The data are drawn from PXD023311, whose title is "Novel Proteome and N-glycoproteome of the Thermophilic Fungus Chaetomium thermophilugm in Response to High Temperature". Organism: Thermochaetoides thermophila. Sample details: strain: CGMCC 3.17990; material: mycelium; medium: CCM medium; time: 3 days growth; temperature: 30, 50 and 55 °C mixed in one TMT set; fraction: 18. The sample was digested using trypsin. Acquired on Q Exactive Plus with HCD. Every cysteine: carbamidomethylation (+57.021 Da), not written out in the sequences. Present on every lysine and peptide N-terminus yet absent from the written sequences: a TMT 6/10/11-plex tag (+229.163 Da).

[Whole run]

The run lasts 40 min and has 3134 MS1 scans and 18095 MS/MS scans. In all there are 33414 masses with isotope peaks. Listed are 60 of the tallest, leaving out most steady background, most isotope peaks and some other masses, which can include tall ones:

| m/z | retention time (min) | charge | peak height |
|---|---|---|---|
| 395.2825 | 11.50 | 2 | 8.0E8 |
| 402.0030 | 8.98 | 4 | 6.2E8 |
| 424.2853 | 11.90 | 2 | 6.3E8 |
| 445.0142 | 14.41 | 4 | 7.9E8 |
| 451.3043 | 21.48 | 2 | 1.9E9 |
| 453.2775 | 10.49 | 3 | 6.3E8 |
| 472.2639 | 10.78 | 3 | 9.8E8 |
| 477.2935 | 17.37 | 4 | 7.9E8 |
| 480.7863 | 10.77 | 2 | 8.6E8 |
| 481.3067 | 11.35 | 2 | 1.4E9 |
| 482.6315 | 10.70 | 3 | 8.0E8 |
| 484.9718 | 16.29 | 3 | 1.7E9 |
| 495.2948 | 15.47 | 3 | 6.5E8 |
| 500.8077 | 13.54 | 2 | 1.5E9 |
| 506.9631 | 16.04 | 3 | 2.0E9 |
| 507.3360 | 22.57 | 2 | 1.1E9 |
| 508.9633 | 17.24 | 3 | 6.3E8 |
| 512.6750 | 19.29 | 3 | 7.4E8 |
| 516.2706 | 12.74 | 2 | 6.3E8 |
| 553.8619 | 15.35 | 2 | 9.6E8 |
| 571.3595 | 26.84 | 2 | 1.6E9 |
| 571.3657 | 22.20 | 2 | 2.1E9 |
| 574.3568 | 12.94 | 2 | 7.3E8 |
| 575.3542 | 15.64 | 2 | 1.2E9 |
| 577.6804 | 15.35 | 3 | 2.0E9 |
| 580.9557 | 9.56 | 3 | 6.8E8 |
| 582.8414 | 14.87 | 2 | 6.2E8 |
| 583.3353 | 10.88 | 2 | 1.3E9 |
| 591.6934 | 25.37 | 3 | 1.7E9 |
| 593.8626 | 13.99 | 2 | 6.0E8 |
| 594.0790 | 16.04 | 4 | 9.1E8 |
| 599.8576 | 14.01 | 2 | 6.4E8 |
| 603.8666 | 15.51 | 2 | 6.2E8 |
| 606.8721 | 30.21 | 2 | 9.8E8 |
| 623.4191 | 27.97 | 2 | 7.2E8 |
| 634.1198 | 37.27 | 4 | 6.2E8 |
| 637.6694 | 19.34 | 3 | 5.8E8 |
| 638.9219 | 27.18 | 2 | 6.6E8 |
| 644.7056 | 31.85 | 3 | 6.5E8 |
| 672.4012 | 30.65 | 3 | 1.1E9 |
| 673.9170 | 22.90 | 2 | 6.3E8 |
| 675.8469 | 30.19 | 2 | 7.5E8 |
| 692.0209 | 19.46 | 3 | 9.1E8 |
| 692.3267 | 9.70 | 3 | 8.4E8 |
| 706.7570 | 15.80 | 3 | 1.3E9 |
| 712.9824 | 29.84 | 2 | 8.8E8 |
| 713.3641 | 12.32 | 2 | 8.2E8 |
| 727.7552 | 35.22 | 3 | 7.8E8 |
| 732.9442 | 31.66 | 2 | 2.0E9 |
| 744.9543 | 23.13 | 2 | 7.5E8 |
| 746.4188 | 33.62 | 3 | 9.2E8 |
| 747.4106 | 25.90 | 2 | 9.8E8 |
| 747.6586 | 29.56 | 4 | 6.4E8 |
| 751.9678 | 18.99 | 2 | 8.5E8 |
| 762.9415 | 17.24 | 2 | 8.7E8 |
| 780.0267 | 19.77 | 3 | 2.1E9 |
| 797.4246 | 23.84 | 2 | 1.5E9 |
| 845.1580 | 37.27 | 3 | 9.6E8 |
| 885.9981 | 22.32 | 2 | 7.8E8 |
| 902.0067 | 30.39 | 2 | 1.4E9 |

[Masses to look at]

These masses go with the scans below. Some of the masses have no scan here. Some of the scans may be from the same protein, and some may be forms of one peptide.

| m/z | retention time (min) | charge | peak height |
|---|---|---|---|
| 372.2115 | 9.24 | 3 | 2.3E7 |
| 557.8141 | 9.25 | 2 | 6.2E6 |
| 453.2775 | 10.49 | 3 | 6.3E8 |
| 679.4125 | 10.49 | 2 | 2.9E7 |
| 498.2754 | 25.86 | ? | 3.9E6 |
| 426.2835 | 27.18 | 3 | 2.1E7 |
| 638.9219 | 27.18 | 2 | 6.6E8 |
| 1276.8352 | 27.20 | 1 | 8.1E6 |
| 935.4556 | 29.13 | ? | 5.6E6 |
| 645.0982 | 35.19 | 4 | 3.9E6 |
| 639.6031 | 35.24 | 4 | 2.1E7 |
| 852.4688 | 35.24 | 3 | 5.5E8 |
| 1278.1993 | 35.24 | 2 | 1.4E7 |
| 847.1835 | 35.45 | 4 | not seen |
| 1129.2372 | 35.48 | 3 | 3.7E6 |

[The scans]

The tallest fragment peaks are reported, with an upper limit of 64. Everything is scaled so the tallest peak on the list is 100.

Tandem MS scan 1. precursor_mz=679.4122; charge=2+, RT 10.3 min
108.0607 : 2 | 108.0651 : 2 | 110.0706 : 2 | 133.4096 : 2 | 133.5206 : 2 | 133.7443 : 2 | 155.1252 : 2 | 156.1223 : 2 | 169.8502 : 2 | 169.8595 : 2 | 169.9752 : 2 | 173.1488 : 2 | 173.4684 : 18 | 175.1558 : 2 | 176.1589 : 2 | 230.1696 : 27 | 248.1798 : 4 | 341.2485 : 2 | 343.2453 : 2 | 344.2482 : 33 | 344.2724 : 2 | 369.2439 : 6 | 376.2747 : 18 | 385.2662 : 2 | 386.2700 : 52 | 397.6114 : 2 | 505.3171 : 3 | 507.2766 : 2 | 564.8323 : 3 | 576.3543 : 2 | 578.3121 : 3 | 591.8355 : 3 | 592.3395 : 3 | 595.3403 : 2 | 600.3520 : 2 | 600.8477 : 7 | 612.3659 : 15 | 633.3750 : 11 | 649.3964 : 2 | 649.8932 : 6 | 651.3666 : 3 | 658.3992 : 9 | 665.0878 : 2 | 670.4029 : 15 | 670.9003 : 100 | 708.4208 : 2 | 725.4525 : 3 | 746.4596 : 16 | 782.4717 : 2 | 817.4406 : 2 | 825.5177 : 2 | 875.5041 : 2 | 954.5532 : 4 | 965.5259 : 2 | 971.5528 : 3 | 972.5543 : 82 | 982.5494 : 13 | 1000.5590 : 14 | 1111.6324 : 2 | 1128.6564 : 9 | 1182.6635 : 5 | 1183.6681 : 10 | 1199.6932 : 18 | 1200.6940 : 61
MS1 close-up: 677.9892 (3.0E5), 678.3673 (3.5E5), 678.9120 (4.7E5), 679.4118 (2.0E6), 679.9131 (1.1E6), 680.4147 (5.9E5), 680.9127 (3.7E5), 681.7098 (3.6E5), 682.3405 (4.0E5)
Ranking: {"RPEIGAEK": 0.99}
Protein: Elongation factor Tu (CTHT_0065730, G0SGB5, Chaetomium thermophilum)
Annotation:
108.0607 : 2 ? | 108.0651 : 2 ? | 110.0706 : 2 ? | 133.4096 : 2 ? | 133.5206 : 2 ? | 133.7443 : 2 ? | 155.1252 : 2 ? | 156.1223 : 2 ? | 169.8502 : 2 ? | 169.8595 : 2 ? | 169.9752 : 2 ? | 173.1488 : 2 ? | 173.4684 : 18 ? | 175.1558 : 2 ? | 176.1589 : 2 ? | 230.1696 : 27 cleaved tag | 248.1798 : 4 ? | 341.2485 : 2 ? | 343.2453 : 2 ? | 344.2482 : 33 ? | 344.2724 : 2 ? | 369.2439 : 6 ? | 376.2747 : 18 y1 | 385.2662 : 2 ? | 386.2700 : 52 b1 | 397.6114 : 2 ? | 505.3171 : 3 y2 | 507.2766 : 2 ? | 564.8323 : 3 ? | 576.3543 : 2 y3 | 578.3121 : 3 ? | 591.8355 : 3 ? | 592.3395 : 3 ? | 595.3403 : 2 b3-NH3 | 600.3520 : 2 ? | 600.8477 : 7 ? | 612.3659 : 15 b3 | 633.3750 : 11 y4 | 649.3964 : 2 ? | 649.8932 : 6 ? | 651.3666 : 3 ? | 658.3992 : 9 ? | 665.0878 : 2 ? | 670.4029 : 15 precursor-H2O 2+ | 670.9003 : 100 precursor-NH3 2+ | 708.4208 : 2 b4-NH3 | 725.4525 : 3 b4 | 746.4596 : 16 y5 | 782.4717 : 2 b5 | 817.4406 : 2 ? | 825.5177 : 2 ? | 875.5041 : 2 y6 | 954.5532 : 4 a7 | 965.5259 : 2 b7-NH3 | 971.5528 : 3 ? | 972.5543 : 82 y7 | 982.5494 : 13 b7 | 1000.5590 : 14 ? | 1111.6324 : 2 ? | 1128.6564 : 9 ? | 1182.6635 : 5 ? | 1183.6681 : 10 ? | 1199.6932 : 18 ? | 1200.6940 : 61 ?

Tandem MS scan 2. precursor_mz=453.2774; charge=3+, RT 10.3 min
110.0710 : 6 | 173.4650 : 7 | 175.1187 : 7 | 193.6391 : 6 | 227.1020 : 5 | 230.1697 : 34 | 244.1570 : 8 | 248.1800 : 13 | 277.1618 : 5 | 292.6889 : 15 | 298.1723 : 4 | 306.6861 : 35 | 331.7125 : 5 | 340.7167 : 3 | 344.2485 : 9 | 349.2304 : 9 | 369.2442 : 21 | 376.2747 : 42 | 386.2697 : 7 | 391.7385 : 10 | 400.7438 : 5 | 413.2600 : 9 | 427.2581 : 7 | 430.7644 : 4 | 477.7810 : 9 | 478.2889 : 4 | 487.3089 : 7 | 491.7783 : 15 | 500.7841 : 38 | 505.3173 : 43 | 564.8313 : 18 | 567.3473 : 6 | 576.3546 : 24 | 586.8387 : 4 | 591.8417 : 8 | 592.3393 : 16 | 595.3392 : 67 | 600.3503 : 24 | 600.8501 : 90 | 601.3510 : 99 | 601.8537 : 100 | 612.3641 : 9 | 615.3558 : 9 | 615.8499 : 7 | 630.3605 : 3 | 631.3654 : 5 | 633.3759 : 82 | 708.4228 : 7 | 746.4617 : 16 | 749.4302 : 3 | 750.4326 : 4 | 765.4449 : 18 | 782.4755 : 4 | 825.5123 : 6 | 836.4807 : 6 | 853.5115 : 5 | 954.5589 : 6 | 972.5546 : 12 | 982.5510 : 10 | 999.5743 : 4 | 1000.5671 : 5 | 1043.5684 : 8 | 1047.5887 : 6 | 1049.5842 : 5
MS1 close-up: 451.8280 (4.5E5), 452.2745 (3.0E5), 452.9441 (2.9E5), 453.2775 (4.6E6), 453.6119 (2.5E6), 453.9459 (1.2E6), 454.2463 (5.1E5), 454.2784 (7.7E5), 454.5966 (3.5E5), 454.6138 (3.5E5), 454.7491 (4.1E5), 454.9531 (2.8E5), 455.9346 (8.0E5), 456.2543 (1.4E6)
Same neutral mass as scan 1, in a different charge state and at about the same time. The peaks in common include scan 1's b5, b7, y1, y2, y3, y4, y5 and y7.
Ranking: {"RPEIGAEK": 0.99}
Protein: Elongation factor Tu (CTHT_0065730, G0SGB5, Chaetomium thermophilum)
Annotation:
110.0710 : 6 ? | 173.4650 : 7 ? | 175.1187 : 7 ? | 193.6391 : 6 b1 2+ | 227.1020 : 5 int. PE | 230.1697 : 34 cleaved tag | 244.1570 : 8 y2-H2O 2+ | 248.1800 : 13 ? | 277.1618 : 5 ? | 292.6889 : 15 ? | 298.1723 : 4 b3-NH3 2+ | 306.6861 : 35 b3 2+ | 331.7125 : 5 ? | 340.7167 : 3 ? | 344.2485 : 9 ? | 349.2304 : 9 ? | 369.2442 : 21 ? | 376.2747 : 42 y1 | 386.2697 : 7 b1 | 391.7385 : 10 b5 2+ | 400.7438 : 5 ? | 413.2600 : 9 ? | 427.2581 : 7 b6 2+ | 430.7644 : 4 ? | 477.7810 : 9 ? | 478.2889 : 4 ? | 487.3089 : 7 y2-H2O | 491.7783 : 15 b7 2+ | 500.7841 : 38 ? | 505.3173 : 43 y2 | 564.8313 : 18 ? | 567.3473 : 6 ? | 576.3546 : 24 y3 | 586.8387 : 4 ? | 591.8417 : 8 ? | 592.3393 : 16 ? | 595.3392 : 67 b3-NH3 | 600.3503 : 24 ? | 600.8501 : 90 ? | 601.3510 : 99 ? | 601.8537 : 100 ? | 612.3641 : 9 b3 | 615.3558 : 9 ? | 615.8499 : 7 ? | 630.3605 : 3 ? | 631.3654 : 5 ? | 633.3759 : 82 y4 | 708.4228 : 7 b4-NH3 | 746.4617 : 16 y5 | 749.4302 : 3 ? | 750.4326 : 4 ? | 765.4449 : 18 b5-NH3 | 782.4755 : 4 b5 | 825.5123 : 6 a6 | 836.4807 : 6 b6-NH3 | 853.5115 : 5 b6 | 954.5589 : 6 a7 | 972.5546 : 12 y7 | 982.5510 : 10 b7 | 999.5743 : 4 ? | 1000.5671 : 5 ? | 1043.5684 : 8 ? | 1047.5887 : 6 ? | 1049.5842 : 5 ?

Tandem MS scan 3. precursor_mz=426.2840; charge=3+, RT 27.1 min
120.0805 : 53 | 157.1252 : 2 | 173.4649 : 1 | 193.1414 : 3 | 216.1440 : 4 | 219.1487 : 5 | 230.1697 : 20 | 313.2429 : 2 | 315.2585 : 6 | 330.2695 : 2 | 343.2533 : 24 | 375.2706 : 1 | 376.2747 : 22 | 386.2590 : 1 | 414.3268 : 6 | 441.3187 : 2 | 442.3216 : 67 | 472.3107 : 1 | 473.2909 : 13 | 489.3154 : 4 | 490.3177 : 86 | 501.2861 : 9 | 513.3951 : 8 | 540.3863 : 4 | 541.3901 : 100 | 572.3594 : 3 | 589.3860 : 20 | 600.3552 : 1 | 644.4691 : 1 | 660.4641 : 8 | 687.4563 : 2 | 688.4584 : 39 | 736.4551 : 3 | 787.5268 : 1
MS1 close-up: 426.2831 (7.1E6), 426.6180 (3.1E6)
Ranking: {"LVVFVNK": 0.99}
Protein: Elongation factor Tu (CTHT_0065730, G0SGB5, Chaetomium thermophilum)
Annotation:
120.0805 : 53 imm(F) | 157.1252 : 2 ? | 173.4649 : 1 ? | 193.1414 : 3 ? | 216.1440 : 4 ? | 219.1487 : 5 ? | 230.1697 : 20 cleaved tag | 313.2429 : 2 ? | 315.2585 : 6 a1 | 330.2695 : 2 ? | 343.2533 : 24 b1 | 375.2706 : 1 ? | 376.2747 : 22 y1 | 386.2590 : 1 ? | 414.3268 : 6 a2 | 441.3187 : 2 ? | 442.3216 : 67 b2 | 472.3107 : 1 y2-H2O | 473.2909 : 13 y2-NH3 | 489.3154 : 4 ? | 490.3177 : 86 y2 | 501.2861 : 9 ? | 513.3951 : 8 a3 | 540.3863 : 4 ? | 541.3901 : 100 b3 | 572.3594 : 3 y3-NH3 | 589.3860 : 20 y3 | 600.3552 : 1 ? | 644.4691 : 1 ? | 660.4641 : 8 a4 | 687.4563 : 2 ? | 688.4584 : 39 b4 | 736.4551 : 3 y4 | 787.5268 : 1 b5

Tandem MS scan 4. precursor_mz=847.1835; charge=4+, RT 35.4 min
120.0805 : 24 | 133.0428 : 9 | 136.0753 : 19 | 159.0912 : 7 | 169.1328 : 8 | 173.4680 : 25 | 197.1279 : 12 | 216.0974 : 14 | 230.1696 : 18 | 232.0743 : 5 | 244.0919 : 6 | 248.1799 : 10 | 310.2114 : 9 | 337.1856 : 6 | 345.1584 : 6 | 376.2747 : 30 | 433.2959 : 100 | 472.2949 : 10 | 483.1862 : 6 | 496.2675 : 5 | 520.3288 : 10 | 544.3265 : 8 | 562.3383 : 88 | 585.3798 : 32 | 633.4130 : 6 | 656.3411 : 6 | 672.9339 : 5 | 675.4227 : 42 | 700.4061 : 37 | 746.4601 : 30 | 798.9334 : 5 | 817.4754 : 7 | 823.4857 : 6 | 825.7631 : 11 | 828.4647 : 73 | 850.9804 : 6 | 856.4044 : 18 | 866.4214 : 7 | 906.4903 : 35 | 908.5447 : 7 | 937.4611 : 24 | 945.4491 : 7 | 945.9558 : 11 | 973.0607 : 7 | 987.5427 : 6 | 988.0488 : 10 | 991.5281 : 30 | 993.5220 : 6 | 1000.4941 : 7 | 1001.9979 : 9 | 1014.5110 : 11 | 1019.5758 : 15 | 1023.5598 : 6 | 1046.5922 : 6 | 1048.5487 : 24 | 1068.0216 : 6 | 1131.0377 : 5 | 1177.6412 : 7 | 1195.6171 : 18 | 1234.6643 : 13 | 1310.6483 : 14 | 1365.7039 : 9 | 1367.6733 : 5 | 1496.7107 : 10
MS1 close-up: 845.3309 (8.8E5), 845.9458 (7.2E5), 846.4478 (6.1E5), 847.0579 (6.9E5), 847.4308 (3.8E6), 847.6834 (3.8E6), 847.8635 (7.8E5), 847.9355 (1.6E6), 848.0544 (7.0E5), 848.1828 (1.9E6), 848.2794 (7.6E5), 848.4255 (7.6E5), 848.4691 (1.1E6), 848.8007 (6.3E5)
Ranking: {"ELLN[+0.9840]QYGFDGENTPVIMGSALCALEGK": 0.98}
Protein: Elongation factor Tu (CTHT_0065730, G0SGB5, Chaetomium thermophilum)
Annotation:
120.0805 : 24 imm(F) | 133.0428 : 9 imm(C(cam)) | 136.0753 : 19 imm(Y) | 159.0912 : 7 ? | 169.1328 : 8 int. PV-CO | 173.4680 : 25 ? | 197.1279 : 12 int. PV | 216.0974 : 14 int. NT | 230.1696 : 18 cleaved tag | 232.0743 : 5 int. CA | 244.0919 : 6 int. N[+0.9840]Q | 248.1799 : 10 ? | 310.2114 : 9 int. PVI | 337.1856 : 6 ? | 345.1584 : 6 int. ALC | 376.2747 : 30 y1 | 433.2959 : 100 y2 | 472.2949 : 10 b2 | 483.1862 : 6 int. YGFD | 496.2675 : 5 ? | 520.3288 : 10 ? | 544.3265 : 8 y3-H2O | 562.3383 : 88 y3 | 585.3798 : 32 b3 | 633.4130 : 6 ? | 656.3411 : 6 ? | 672.9339 : 5 ? | 675.4227 : 42 y4 | 700.4061 : 37 b4 | 746.4601 : 30 y5 | 798.9334 : 5 ? | 817.4754 : 7 ? | 823.4857 : 6 ? | 825.7631 : 11 ? | 828.4647 : 73 b5 | 850.9804 : 6 ? | 856.4044 : 18 ? | 866.4214 : 7 ? | 906.4903 : 35 y6 | 908.5447 : 7 ? | 937.4611 : 24 ? | 945.4491 : 7 ? | 945.9558 : 11 ? | 973.0607 : 7 ? | 987.5427 : 6 ? | 988.0488 : 10 ? | 991.5281 : 30 b6 | 993.5220 : 6 ? | 1000.4941 : 7 ? | 1001.9979 : 9 ? | 1014.5110 : 11 ? | 1019.5758 : 15 y7 | 1023.5598 : 6 ? | 1046.5922 : 6 ? | 1048.5487 : 24 b7 | 1068.0216 : 6 ? | 1131.0377 : 5 ? | 1177.6412 : 7 y9 | 1195.6171 : 18 b8 | 1234.6643 : 13 y10 | 1310.6483 : 14 b9 | 1365.7039 : 9 y11 | 1367.6733 : 5 b10 | 1496.7107 : 10 b11

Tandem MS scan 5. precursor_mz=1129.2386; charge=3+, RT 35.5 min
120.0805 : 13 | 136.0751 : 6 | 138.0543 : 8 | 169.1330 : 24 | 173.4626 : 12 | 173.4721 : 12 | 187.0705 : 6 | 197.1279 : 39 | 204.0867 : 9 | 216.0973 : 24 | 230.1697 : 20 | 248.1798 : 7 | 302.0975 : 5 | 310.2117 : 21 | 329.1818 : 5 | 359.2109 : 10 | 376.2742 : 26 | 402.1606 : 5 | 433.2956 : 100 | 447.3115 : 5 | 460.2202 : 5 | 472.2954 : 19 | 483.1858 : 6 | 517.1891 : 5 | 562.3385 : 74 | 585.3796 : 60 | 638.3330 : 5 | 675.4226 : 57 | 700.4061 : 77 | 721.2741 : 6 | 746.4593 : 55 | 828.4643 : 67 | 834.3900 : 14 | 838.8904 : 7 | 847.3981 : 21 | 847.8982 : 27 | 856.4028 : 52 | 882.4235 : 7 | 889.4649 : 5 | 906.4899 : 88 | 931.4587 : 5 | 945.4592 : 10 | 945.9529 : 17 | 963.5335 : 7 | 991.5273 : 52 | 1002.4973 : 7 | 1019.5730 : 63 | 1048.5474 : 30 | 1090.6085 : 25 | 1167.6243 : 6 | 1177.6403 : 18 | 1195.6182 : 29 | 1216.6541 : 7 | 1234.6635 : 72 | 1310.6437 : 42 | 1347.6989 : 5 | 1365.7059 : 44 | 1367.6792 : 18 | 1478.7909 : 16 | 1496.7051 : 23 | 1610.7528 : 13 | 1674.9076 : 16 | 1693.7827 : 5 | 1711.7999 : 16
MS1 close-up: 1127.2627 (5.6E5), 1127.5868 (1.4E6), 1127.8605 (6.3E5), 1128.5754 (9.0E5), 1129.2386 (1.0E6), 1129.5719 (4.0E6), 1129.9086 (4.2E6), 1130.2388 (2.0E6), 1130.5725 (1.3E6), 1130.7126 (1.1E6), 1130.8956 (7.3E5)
The same neutral mass as scan 4, in a different charge state and at about the same time. Recurring here: that scan's y3, y4, y5, y6, y7, y9, y10 and y11.
Ranking: {"ELLN[+0.9840]QYGFDGENTPVIMGSALCALEGK": 0.99}
Protein: Elongation factor Tu (CTHT_0065730, G0SGB5, Chaetomium thermophilum)
Annotation:
120.0805 : 13 imm(F) | 136.0751 : 6 imm(Y) | 138.0543 : 8 ? | 169.1330 : 24 int. PV-CO | 173.4626 : 12 ? | 173.4721 : 12 ? | 187.0705 : 6 int. GE | 197.1279 : 39 int. PV | 204.0867 : 9 ? | 216.0973 : 24 int. NT | 230.1697 : 20 cleaved tag | 248.1798 : 7 ? | 302.0975 : 5 int. DGE | 310.2117 : 21 int. PVI | 329.1818 : 5 int. GSAL | 359.2109 : 10 b1 | 376.2742 : 26 y1 | 402.1606 : 5 int. GENT | 433.2956 : 100 y2 | 447.3115 : 5 ? | 460.2202 : 5 ? | 472.2954 : 19 b2 | 483.1858 : 6 int. YGFD | 517.1891 : 5 ? | 562.3385 : 74 y3 | 585.3796 : 60 b3 | 638.3330 : 5 ? | 675.4226 : 57 y4 | 700.4061 : 77 b4 | 721.2741 : 6 ? | 746.4593 : 55 y5 | 828.4643 : 67 b5 | 834.3900 : 14 ? | 838.8904 : 7 ? | 847.3981 : 21 ? | 847.8982 : 27 ? | 856.4028 : 52 ? | 882.4235 : 7 ? | 889.4649 : 5 y6-NH3 | 906.4899 : 88 y6 | 931.4587 : 5 ? | 945.4592 : 10 ? | 945.9529 : 17 ? | 963.5335 : 7 a6 | 991.5273 : 52 b6 | 1002.4973 : 7 ? | 1019.5730 : 63 y7 | 1048.5474 : 30 b7 | 1090.6085 : 25 y8 | 1167.6243 : 6 a8 | 1177.6403 : 18 y9 | 1195.6182 : 29 b8 | 1216.6541 : 7 y10-H2O | 1234.6635 : 72 y10 | 1310.6437 : 42 b9 | 1347.6989 : 5 y11-H2O | 1365.7059 : 44 y11 | 1367.6792 : 18 ? | 1478.7909 : 16 y12 | 1496.7051 : 23 b11 | 1610.7528 : 13 b12 | 1674.9076 : 16 y14 | 1693.7827 : 5 b13-H2O | 1711.7999 : 16 b13

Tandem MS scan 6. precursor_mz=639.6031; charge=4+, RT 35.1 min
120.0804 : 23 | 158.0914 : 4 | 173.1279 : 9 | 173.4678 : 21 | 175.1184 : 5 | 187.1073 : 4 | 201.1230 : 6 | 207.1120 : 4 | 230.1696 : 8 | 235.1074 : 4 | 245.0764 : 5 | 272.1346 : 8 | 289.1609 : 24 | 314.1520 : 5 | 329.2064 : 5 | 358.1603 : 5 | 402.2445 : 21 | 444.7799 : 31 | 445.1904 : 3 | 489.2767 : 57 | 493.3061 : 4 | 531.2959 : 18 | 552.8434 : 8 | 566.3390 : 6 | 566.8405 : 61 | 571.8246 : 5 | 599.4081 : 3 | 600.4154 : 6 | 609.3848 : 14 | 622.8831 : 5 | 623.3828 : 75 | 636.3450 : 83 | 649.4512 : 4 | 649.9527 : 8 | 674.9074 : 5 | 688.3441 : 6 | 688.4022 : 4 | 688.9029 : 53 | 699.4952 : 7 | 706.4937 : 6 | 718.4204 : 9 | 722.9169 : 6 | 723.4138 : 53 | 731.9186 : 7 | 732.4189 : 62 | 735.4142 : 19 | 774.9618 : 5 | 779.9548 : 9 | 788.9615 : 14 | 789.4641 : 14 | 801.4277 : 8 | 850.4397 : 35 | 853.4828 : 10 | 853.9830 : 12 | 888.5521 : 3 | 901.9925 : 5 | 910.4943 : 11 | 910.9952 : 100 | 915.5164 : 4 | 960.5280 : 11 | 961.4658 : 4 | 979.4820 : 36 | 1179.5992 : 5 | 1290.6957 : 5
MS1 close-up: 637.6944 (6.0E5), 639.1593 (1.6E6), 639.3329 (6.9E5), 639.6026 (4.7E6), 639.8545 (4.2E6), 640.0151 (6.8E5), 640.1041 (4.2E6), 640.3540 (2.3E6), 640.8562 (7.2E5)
Ranking: {"SVDKPFLMSIEDVFSIGGR": 0.99}
Protein: Elongation factor Tu (CTHT_0065730, G0SGB5, Chaetomium thermophilum)
Annotation:
120.0804 : 23 imm(F) | 158.0914 : 4 y1-NH3 | 173.1279 : 9 int. SI-CO | 173.4678 : 21 ? | 175.1184 : 5 y1 | 187.1073 : 4 ? | 201.1230 : 6 int. SI | 207.1120 : 4 int. FS-CO | 230.1696 : 8 cleaved tag | 235.1074 : 4 int. FS | 245.0764 : 5 int. ED | 272.1346 : 8 y3-NH3 | 289.1609 : 24 y3 | 314.1520 : 5 ? | 329.2064 : 5 ? | 358.1603 : 5 int. IED | 402.2445 : 21 y4 | 444.7799 : 31 b4 2+ | 445.1904 : 3 int. SIED | 489.2767 : 57 y5 | 493.3061 : 4 b5 2+ | 531.2959 : 18 b3 | 552.8434 : 8 ? | 566.3390 : 6 ? | 566.8405 : 61 b6 2+ | 571.8246 : 5 ? | 599.4081 : 3 ? | 600.4154 : 6 ? | 609.3848 : 14 ? | 622.8831 : 5 ? | 623.3828 : 75 b7 2+ | 636.3450 : 83 y6 | 649.4512 : 4 ? | 649.9527 : 8 ? | 674.9074 : 5 ? | 688.3441 : 6 ? | 688.4022 : 4 ? | 688.9029 : 53 b8 2+ | 699.4952 : 7 ? | 706.4937 : 6 ? | 718.4204 : 9 ? | 722.9169 : 6 ? | 723.4138 : 53 b9-H2O 2+ | 731.9186 : 7 ? | 732.4189 : 62 b9 2+ | 735.4142 : 19 y7 | 774.9618 : 5 ? | 779.9548 : 9 b10-H2O 2+ | 788.9615 : 14 b10 2+ | 789.4641 : 14 b10 2+ isotope | 801.4277 : 8 ? | 850.4397 : 35 y8 | 853.4828 : 10 b11 2+ | 853.9830 : 12 b11 2+ isotope | 888.5521 : 3 b4 | 901.9925 : 5 b12-H2O 2+ | 910.4943 : 11 ? | 910.9952 : 100 b12 2+ | 915.5164 : 4 ? | 960.5280 : 11 b13 2+ | 961.4658 : 4 y9-H2O | 979.4820 : 36 y9 | 1179.5992 : 5 y11 | 1290.6957 : 5 ?

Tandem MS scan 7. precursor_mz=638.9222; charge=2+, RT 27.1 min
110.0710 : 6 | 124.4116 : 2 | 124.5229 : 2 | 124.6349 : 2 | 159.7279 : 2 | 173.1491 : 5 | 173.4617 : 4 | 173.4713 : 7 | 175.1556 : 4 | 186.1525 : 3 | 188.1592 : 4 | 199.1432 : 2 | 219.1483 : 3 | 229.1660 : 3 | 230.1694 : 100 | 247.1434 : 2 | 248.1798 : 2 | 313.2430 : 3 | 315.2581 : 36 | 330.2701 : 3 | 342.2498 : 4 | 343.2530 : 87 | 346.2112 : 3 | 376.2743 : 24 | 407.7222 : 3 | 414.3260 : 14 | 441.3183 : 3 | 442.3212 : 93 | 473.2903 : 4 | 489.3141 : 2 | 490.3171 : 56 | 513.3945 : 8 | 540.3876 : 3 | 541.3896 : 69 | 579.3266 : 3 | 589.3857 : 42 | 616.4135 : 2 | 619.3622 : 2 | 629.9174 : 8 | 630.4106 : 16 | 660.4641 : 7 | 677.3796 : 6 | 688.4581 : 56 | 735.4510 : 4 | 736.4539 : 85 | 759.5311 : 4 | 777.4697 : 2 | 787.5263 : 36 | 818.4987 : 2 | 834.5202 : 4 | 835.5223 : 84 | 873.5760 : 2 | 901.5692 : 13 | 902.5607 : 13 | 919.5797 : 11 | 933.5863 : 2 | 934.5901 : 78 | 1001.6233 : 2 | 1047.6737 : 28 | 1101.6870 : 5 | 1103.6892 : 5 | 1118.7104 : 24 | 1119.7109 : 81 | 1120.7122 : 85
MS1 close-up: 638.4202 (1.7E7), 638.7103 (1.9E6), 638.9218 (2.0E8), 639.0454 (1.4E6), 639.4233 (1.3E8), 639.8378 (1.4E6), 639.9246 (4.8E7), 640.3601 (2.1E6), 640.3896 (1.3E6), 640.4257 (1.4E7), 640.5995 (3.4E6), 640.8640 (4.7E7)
Same neutral mass as scan 3, at another charge and at about the same time. Shared peaks include scan 3's b2, b3, b4, b5, y1, y2, y3 and y4.
Ranking: {"LVVFVNK": 0.99}
Protein: Elongation factor Tu (CTHT_0065730, G0SGB5, Chaetomium thermophilum)
Annotation:
110.0710 : 6 ? | 124.4116 : 2 ? | 124.5229 : 2 ? | 124.6349 : 2 ? | 159.7279 : 2 ? | 173.1491 : 5 ? | 173.4617 : 4 ? | 173.4713 : 7 ? | 175.1556 : 4 ? | 186.1525 : 3 ? | 188.1592 : 4 ? | 199.1432 : 2 int. VV | 219.1483 : 3 int. VF-CO | 229.1660 : 3 ? | 230.1694 : 100 cleaved tag | 247.1434 : 2 int. VF | 248.1798 : 2 ? | 313.2430 : 3 ? | 315.2581 : 36 a1 | 330.2701 : 3 ? | 342.2498 : 4 ? | 343.2530 : 87 b1 | 346.2112 : 3 int. VVF | 376.2743 : 24 y1 | 407.7222 : 3 ? | 414.3260 : 14 a2 | 441.3183 : 3 ? | 442.3212 : 93 b2 | 473.2903 : 4 y2-NH3 | 489.3141 : 2 ? | 490.3171 : 56 y2 | 513.3945 : 8 a3 | 540.3876 : 3 ? | 541.3896 : 69 b3 | 579.3266 : 3 ? | 589.3857 : 42 y3 | 616.4135 : 2 ? | 619.3622 : 2 ? | 629.9174 : 8 precursor-H2O 2+ | 630.4106 : 16 precursor-NH3 2+ | 660.4641 : 7 a4 | 677.3796 : 6 ? | 688.4581 : 56 b4 | 735.4510 : 4 ? | 736.4539 : 85 y4 | 759.5311 : 4 a5 | 777.4697 : 2 ? | 787.5263 : 36 b5 | 818.4987 : 2 y5-NH3 | 834.5202 : 4 ? | 835.5223 : 84 y5 | 873.5760 : 2 a6 | 901.5692 : 13 b6 | 902.5607 : 13 ? | 919.5797 : 11 ? | 933.5863 : 2 ? | 934.5901 : 78 y6 | 1001.6233 : 2 ? | 1047.6737 : 28 ? | 1101.6870 : 5 ? | 1103.6892 : 5 ? | 1118.7104 : 24 ? | 1119.7109 : 81 ? | 1120.7122 : 85 ?

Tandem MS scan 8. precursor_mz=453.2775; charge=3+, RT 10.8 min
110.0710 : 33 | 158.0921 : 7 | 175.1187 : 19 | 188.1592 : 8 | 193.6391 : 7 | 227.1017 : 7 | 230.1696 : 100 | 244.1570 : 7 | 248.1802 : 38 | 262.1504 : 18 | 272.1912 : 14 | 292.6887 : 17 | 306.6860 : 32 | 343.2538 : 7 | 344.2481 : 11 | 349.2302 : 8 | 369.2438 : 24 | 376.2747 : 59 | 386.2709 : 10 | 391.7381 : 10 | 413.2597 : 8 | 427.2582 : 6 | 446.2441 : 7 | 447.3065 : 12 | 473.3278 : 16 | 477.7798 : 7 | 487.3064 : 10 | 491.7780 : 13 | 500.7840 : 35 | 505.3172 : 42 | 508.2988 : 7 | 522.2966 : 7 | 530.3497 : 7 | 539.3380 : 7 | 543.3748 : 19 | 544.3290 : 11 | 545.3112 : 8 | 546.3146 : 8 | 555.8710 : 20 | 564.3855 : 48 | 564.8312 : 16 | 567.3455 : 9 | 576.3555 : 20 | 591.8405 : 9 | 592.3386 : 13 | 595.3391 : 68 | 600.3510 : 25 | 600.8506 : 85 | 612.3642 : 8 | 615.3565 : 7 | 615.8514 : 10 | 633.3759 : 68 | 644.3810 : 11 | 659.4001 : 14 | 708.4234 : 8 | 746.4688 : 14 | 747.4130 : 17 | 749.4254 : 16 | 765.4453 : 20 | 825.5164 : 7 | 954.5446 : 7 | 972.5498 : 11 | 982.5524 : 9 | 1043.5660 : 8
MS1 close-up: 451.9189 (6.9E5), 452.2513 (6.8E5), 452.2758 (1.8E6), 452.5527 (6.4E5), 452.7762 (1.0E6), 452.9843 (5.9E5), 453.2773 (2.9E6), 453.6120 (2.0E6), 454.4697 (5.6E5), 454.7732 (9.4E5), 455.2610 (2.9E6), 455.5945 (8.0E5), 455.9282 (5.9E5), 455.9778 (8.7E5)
Same precursor as scan 2. Shared peaks include that scan's b6 2+, b7, b7 2+, y1, y2, y3, y4 and y7.
Ranking: {"RPEIGAEK": 0.99}
Protein: Elongation factor Tu (CTHT_0065730, G0SGB5, Chaetomium thermophilum)
Annotation:
110.0710 : 33 ? | 158.0921 : 7 ? | 175.1187 : 19 ? | 188.1592 : 8 ? | 193.6391 : 7 b1 2+ | 227.1017 : 7 ? | 230.1696 : 100 cleaved tag | 244.1570 : 7 y2-H2O 2+ | 248.1802 : 38 ? | 262.1504 : 18 ? | 272.1912 : 14 ? | 292.6887 : 17 ? | 306.6860 : 32 b3 2+ | 343.2538 : 7 ? | 344.2481 : 11 ? | 349.2302 : 8 ? | 369.2438 : 24 ? | 376.2747 : 59 y1 | 386.2709 : 10 b1 | 391.7381 : 10 b5 2+ | 413.2597 : 8 ? | 427.2582 : 6 b6 2+ | 446.2441 : 7 ? | 447.3065 : 12 ? | 473.3278 : 16 ? | 477.7798 : 7 y7-H2O 2+ | 487.3064 : 10 y2-H2O | 491.7780 : 13 b7 2+ | 500.7840 : 35 ? | 505.3172 : 42 y2 | 508.2988 : 7 ? | 522.2966 : 7 ? | 530.3497 : 7 ? | 539.3380 : 7 ? | 543.3748 : 19 ? | 544.3290 : 11 ? | 545.3112 : 8 ? | 546.3146 : 8 ? | 555.8710 : 20 ? | 564.3855 : 48 ? | 564.8312 : 16 ? | 567.3455 : 9 ? | 576.3555 : 20 y3 | 591.8405 : 9 ? | 592.3386 : 13 ? | 595.3391 : 68 b3-NH3 | 600.3510 : 25 ? | 600.8506 : 85 ? | 612.3642 : 8 b3 | 615.3565 : 7 ? | 615.8514 : 10 ? | 633.3759 : 68 y4 | 644.3810 : 11 ? | 659.4001 : 14 ? | 708.4234 : 8 b4-NH3 | 746.4688 : 14 ? | 747.4130 : 17 ? | 749.4254 : 16 ? | 765.4453 : 20 b5-NH3 | 825.5164 : 7 ? | 954.5446 : 7 y7-H2O | 972.5498 : 11 y7 | 982.5524 : 9 b7 | 1043.5660 : 8 ?

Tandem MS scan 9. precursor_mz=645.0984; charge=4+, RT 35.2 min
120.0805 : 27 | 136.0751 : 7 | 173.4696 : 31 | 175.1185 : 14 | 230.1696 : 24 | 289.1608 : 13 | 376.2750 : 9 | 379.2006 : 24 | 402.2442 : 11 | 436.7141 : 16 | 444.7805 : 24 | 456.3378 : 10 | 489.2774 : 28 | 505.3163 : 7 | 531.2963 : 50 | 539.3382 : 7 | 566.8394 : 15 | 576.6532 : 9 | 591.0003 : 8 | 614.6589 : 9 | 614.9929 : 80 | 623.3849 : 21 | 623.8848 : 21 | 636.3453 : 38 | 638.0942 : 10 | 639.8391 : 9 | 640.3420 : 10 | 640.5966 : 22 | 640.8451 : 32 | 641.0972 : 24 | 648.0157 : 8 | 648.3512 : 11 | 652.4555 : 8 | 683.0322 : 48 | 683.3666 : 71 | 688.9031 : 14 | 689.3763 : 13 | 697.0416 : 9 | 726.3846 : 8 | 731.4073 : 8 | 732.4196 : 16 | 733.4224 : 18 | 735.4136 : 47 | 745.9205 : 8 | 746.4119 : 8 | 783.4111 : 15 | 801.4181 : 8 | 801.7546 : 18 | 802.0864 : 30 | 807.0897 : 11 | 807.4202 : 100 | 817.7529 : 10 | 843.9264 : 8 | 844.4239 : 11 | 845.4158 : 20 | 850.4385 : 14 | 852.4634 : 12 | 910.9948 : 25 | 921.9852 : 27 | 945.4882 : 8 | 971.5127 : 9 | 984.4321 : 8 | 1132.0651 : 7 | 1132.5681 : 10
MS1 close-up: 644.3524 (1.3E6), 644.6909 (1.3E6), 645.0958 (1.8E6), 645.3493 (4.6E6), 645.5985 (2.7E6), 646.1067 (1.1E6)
Against scan 6, the neutral mass is about 21.98 Da heavier. Shared peaks include that scan's b8 2+, b9 2+, y1, y3, y4, y5, y6 and y7. Moved by the same mass, divided by the ion's charge: scan 6's b12 2+ to 921.9852, b13 2+ to 971.5127.
Ranking: {"SVDKPFLMSIEDVFSIGGR, carrying a sodium ion in place of a proton (+21.982 Da) at an undetermined site": 0.90}
Protein: Elongation factor Tu (CTHT_0065730, G0SGB5, Chaetomium thermophilum)
Annotation:
120.0805 : 27 imm(F) | 136.0751 : 7 ? | 173.4696 : 31 ? | 175.1185 : 14 y1 | 230.1696 : 24 cleaved tag | 289.1608 : 13 y3 | 376.2750 : 9 ? | 379.2006 : 24 ? | 402.2442 : 11 y4 | 436.7141 : 16 y8 2+ | 444.7805 : 24 b4 2+ | 456.3378 : 10 ? | 489.2774 : 28 y5 | 505.3163 : 7 ? | 531.2963 : 50 b3 | 539.3382 : 7 ? | 566.8394 : 15 b6 2+ | 576.6532 : 9 ? | 591.0003 : 8 ? | 614.6589 : 9 ? | 614.9929 : 80 ? | 623.3849 : 21 b7 2+ | 623.8848 : 21 b7 2+ isotope | 636.3453 : 38 y6 | 638.0942 : 10 ? | 639.8391 : 9 ? | 640.3420 : 10 ? | 640.5966 : 22 precursor-H2O 4+ | 640.8451 : 32 precursor-NH3 4+ | 641.0972 : 24 precursor-NH3 4+ isotope | 648.0157 : 8 ? | 648.3512 : 11 ? | 652.4555 : 8 ? | 683.0322 : 48 y16 3+ | 683.3666 : 71 y16 3+ isotope | 688.9031 : 14 b8 2+ | 689.3763 : 13 ? | 697.0416 : 9 ? | 726.3846 : 8 ? | 731.4073 : 8 ? | 732.4196 : 16 b9 2+ | 733.4224 : 18 ? | 735.4136 : 47 y7 | 745.9205 : 8 ? | 746.4119 : 8 ? | 783.4111 : 15 ? | 801.4181 : 8 ? | 801.7546 : 18 ? | 802.0864 : 30 ? | 807.0897 : 11 ? | 807.4202 : 100 ? | 817.7529 : 10 ? | 843.9264 : 8 ? | 844.4239 : 11 ? | 845.4158 : 20 y15 2+ | 850.4385 : 14 ? | 852.4634 : 12 ? | 910.9948 : 25 ? | 921.9852 : 27 b12 2+ | 945.4882 : 8 ? | 971.5127 : 9 b13 2+ | 984.4321 : 8 y9-NH3 | 1132.0651 : 7 ? | 1132.5681 : 10 ?

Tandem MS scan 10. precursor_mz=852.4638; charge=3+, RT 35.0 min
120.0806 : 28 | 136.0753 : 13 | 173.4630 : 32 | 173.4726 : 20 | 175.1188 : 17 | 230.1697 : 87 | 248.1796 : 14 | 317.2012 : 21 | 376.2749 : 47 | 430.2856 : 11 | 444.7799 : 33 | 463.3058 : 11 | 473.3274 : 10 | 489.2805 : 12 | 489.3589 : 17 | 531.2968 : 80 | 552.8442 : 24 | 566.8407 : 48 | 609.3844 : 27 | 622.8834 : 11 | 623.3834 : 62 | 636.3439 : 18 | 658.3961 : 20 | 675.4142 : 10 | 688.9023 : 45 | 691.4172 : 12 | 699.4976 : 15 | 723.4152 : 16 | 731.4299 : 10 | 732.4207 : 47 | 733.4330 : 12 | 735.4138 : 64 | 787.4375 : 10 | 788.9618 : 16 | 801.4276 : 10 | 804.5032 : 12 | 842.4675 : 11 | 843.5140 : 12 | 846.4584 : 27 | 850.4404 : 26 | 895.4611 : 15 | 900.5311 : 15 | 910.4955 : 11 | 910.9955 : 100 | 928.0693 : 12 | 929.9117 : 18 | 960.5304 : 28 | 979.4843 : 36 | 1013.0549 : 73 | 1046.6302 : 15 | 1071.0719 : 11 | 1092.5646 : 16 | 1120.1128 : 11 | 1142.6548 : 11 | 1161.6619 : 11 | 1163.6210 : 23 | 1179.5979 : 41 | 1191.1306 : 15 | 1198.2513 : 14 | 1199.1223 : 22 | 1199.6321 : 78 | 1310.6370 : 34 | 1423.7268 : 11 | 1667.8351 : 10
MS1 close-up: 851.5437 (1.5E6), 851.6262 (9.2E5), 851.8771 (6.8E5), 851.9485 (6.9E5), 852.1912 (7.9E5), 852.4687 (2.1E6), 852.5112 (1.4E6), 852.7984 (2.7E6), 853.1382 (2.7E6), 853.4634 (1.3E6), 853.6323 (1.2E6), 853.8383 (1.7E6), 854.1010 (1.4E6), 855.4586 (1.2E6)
The same neutral mass as scan 6, in a different charge state and at about the same time. The peaks in common include that scan's b13 2+, y1, y5, y6, y7, y8, y9 and y11.
Ranking: {"SVDKPFLMSIEDVFSIGGR": 0.99}
Protein: Elongation factor Tu (CTHT_0065730, G0SGB5, Chaetomium thermophilum)
Annotation:
120.0806 : 28 imm(F) | 136.0753 : 13 ? | 173.4630 : 32 ? | 173.4726 : 20 ? | 175.1188 : 17 y1 | 230.1697 : 87 cleaved tag | 248.1796 : 14 ? | 317.2012 : 21 b1 | 376.2749 : 47 ? | 430.2856 : 11 ? | 444.7799 : 33 b4 2+ | 463.3058 : 11 ? | 473.3274 : 10 ? | 489.2805 : 12 y5 | 489.3589 : 17 ? | 531.2968 : 80 b3 | 552.8442 : 24 ? | 566.8407 : 48 b6 2+ | 609.3844 : 27 ? | 622.8834 : 11 ? | 623.3834 : 62 b7 2+ | 636.3439 : 18 y6 | 658.3961 : 20 ? | 675.4142 : 10 ? | 688.9023 : 45 b8 2+ | 691.4172 : 12 ? | 699.4976 : 15 ? | 723.4152 : 16 b9-H2O 2+ | 731.4299 : 10 ? | 732.4207 : 47 b9 2+ | 733.4330 : 12 ? | 735.4138 : 64 y7 | 787.4375 : 10 ? | 788.9618 : 16 b10 2+ | 801.4276 : 10 ? | 804.5032 : 12 ? | 842.4675 : 11 ? | 843.5140 : 12 ? | 846.4584 : 27 precursor-H2O 3+ | 850.4404 : 26 y8 | 895.4611 : 15 ? | 900.5311 : 15 ? | 910.4955 : 11 ? | 910.9955 : 100 b12 2+ | 928.0693 : 12 ? | 929.9117 : 18 ? | 960.5304 : 28 b13 2+ | 979.4843 : 36 y9 | 1013.0549 : 73 y16 2+ | 1046.6302 : 15 ? | 1071.0719 : 11 ? | 1092.5646 : 16 y10 | 1120.1128 : 11 ? | 1142.6548 : 11 ? | 1161.6619 : 11 ? | 1163.6210 : 23 ? | 1179.5979 : 41 y11 | 1191.1306 : 15 ? | 1198.2513 : 14 ? | 1199.1223 : 22 ? | 1199.6321 : 78 ? | 1310.6370 : 34 y12 | 1423.7268 : 11 y13 | 1667.8351 : 10 y15

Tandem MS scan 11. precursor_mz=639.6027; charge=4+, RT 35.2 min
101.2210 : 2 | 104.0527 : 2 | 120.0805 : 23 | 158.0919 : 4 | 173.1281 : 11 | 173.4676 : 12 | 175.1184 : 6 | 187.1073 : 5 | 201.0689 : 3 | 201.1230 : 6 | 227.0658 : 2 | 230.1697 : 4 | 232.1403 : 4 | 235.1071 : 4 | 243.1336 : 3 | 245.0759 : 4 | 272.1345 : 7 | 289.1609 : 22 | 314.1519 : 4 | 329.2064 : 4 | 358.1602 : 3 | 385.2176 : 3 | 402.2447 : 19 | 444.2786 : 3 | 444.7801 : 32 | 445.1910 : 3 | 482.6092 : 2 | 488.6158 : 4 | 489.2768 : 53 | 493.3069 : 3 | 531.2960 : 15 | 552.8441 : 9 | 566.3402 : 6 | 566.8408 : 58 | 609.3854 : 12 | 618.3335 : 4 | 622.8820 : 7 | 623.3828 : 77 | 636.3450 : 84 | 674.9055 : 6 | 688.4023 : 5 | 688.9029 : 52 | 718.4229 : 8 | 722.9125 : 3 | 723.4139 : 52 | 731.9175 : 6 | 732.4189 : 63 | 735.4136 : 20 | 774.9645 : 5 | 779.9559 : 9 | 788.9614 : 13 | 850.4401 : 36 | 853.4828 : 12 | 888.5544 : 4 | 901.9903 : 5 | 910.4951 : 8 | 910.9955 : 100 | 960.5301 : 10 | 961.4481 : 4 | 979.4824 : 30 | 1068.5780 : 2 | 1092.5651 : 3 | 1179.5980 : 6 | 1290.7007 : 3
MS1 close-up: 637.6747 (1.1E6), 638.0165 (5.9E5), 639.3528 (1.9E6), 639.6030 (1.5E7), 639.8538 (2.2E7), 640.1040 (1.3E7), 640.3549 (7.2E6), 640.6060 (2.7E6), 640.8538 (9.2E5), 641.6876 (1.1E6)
The same precursor as scan 6 and at about the same time. Shared peaks include scan 6's y3, y4, y5, y6, y7, y8, y9 and y11.
Ranking: {"SVDKPFLMSIEDVFSIGGR": 0.99}
Protein: Elongation factor Tu (CTHT_0065730, G0SGB5, Chaetomium thermophilum)
Annotation:
101.2210 : 2 ? | 104.0527 : 2 imm(M) | 120.0805 : 23 imm(F) | 158.0919 : 4 y1-NH3 | 173.1281 : 11 int. SI-CO | 173.4676 : 12 ? | 175.1184 : 6 y1 | 187.1073 : 5 ? | 201.0689 : 3 ? | 201.1230 : 6 int. SI | 227.0658 : 2 int. ED-H2O | 230.1697 : 4 cleaved tag | 232.1403 : 4 y2 | 235.1071 : 4 int. FS | 243.1336 : 3 int. IE | 245.0759 : 4 int. ED | 272.1345 : 7 y3-NH3 | 289.1609 : 22 y3 | 314.1519 : 4 ? | 329.2064 : 4 ? | 358.1602 : 3 int. IED | 385.2176 : 3 y4-NH3 | 402.2447 : 19 y4 | 444.2786 : 3 ? | 444.7801 : 32 b4 2+ | 445.1910 : 3 int. SIED | 482.6092 : 2 ? | 488.6158 : 4 ? | 489.2768 : 53 y5 | 493.3069 : 3 b5 2+ | 531.2960 : 15 b3 | 552.8441 : 9 ? | 566.3402 : 6 ? | 566.8408 : 58 b6 2+ | 609.3854 : 12 ? | 618.3335 : 4 y6-H2O | 622.8820 : 7 ? | 623.3828 : 77 b7 2+ | 636.3450 : 84 y6 | 674.9055 : 6 ? | 688.4023 : 5 ? | 688.9029 : 52 b8 2+ | 718.4229 : 8 ? | 722.9125 : 3 ? | 723.4139 : 52 b9-H2O 2+ | 731.9175 : 6 ? | 732.4189 : 63 b9 2+ | 735.4136 : 20 y7 | 774.9645 : 5 ? | 779.9559 : 9 b10-H2O 2+ | 788.9614 : 13 b10 2+ | 850.4401 : 36 y8 | 853.4828 : 12 b11 2+ | 888.5544 : 4 b4 | 901.9903 : 5 b12-H2O 2+ | 910.4951 : 8 ? | 910.9955 : 100 b12 2+ | 960.5301 : 10 b13 2+ | 961.4481 : 4 ? | 979.4824 : 30 y9 | 1068.5780 : 2 b15-H2O 2+ | 1092.5651 : 3 y10 | 1179.5980 : 6 y11 | 1290.7007 : 3 ?

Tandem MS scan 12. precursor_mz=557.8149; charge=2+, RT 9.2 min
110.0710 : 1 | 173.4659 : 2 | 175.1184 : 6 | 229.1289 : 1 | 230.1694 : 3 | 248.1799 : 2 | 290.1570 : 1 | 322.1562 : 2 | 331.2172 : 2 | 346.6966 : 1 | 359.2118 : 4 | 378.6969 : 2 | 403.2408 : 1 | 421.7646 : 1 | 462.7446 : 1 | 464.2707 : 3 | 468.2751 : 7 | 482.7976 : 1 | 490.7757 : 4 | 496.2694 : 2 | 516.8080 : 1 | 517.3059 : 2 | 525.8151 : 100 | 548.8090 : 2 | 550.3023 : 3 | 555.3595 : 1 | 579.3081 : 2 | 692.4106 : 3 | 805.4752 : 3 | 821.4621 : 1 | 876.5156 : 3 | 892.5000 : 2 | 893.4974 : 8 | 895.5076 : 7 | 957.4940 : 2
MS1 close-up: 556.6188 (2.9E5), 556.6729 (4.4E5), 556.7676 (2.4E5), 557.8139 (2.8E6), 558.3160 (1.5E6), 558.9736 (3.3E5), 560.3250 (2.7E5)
Ranking: {"EHM[+15.9949]LLAR": 0.90}
Protein: Elongation factor Tu (CTHT_0065730, G0SGB5, Chaetomium thermophilum)
Annotation:
110.0710 : 1 imm(H) | 173.4659 : 2 ? | 175.1184 : 6 y1 | 229.1289 : 1 y2-NH3 | 230.1694 : 3 cleaved tag | 248.1799 : 2 ? | 290.1570 : 1 ? | 322.1562 : 2 ? | 331.2172 : 2 a1 | 346.6966 : 1 ? | 359.2118 : 4 b1 | 378.6969 : 2 b4 2+ | 403.2408 : 1 ? | 421.7646 : 1 ? | 462.7446 : 1 ? | 464.2707 : 3 ? | 468.2751 : 7 a2 | 482.7976 : 1 ? | 490.7757 : 4 ? | 496.2694 : 2 b2 | 516.8080 : 1 ? | 517.3059 : 2 ? | 525.8151 : 100 precursor-CH4SO 2+ | 548.8090 : 2 precursor-H2O 2+ | 550.3023 : 3 ? | 555.3595 : 1 y5-CH4SO | 579.3081 : 2 b3-CH4SO | 692.4106 : 3 ? | 805.4752 : 3 b5-CH4SO | 821.4621 : 1 ? | 876.5156 : 3 b6-CH4SO | 892.5000 : 2 ? | 893.4974 : 8 ? | 895.5076 : 7 ? | 957.4940 : 2 ?

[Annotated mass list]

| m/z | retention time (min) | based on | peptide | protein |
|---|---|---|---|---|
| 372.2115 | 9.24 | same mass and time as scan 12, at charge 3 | EHM[+15.9949]LLAR | Elongation factor Tu (G0SGB5) |
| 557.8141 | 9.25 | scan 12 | EHM[+15.9949]LLAR | Elongation factor Tu (G0SGB5) |
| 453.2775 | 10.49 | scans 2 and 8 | RPEIGAEK | Elongation factor Tu (G0SGB5) |
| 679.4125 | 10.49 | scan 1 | RPEIGAEK | Elongation factor Tu (G0SGB5) |
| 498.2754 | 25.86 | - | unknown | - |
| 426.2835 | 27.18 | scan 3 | LVVFVNK | Elongation factor Tu (G0SGB5) |
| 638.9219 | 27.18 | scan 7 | LVVFVNK | Elongation factor Tu (G0SGB5) |
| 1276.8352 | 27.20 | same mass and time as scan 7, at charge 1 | LVVFVNK | Elongation factor Tu (G0SGB5) |
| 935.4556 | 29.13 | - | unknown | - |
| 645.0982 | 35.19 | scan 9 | SVDKPFLMSIEDVFSIGGR with a sodium ion in place of a proton (+21.982 Da) (unlocalised) | Elongation factor Tu (G0SGB5) |
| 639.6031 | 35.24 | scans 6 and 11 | SVDKPFLMSIEDVFSIGGR | Elongation factor Tu (G0SGB5) |
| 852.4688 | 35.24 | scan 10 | SVDKPFLMSIEDVFSIGGR | Elongation factor Tu (G0SGB5) |
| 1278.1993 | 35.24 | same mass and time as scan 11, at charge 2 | SVDKPFLMSIEDVFSIGGR | Elongation factor Tu (G0SGB5) |
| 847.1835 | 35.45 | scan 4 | ELLN[+0.9840]QYGFDGENTPVIMGSALCALEGK | Elongation factor Tu (G0SGB5) |
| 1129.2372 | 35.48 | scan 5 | ELLN[+0.9840]QYGFDGENTPVIMGSALCALEGK | Elongation factor Tu (G0SGB5) |

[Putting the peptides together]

- Scans 1, 2, 3, 4, 5, 6, 7, 8, 9, 10, 11 and 12: 5 peptides of Elongation factor Tu (CTHT_0065730, G0SGB5, Chaetomium thermophilum). These scans cover residues 160-166, 173-179, 198-232 and 250-268 of its 444 residues.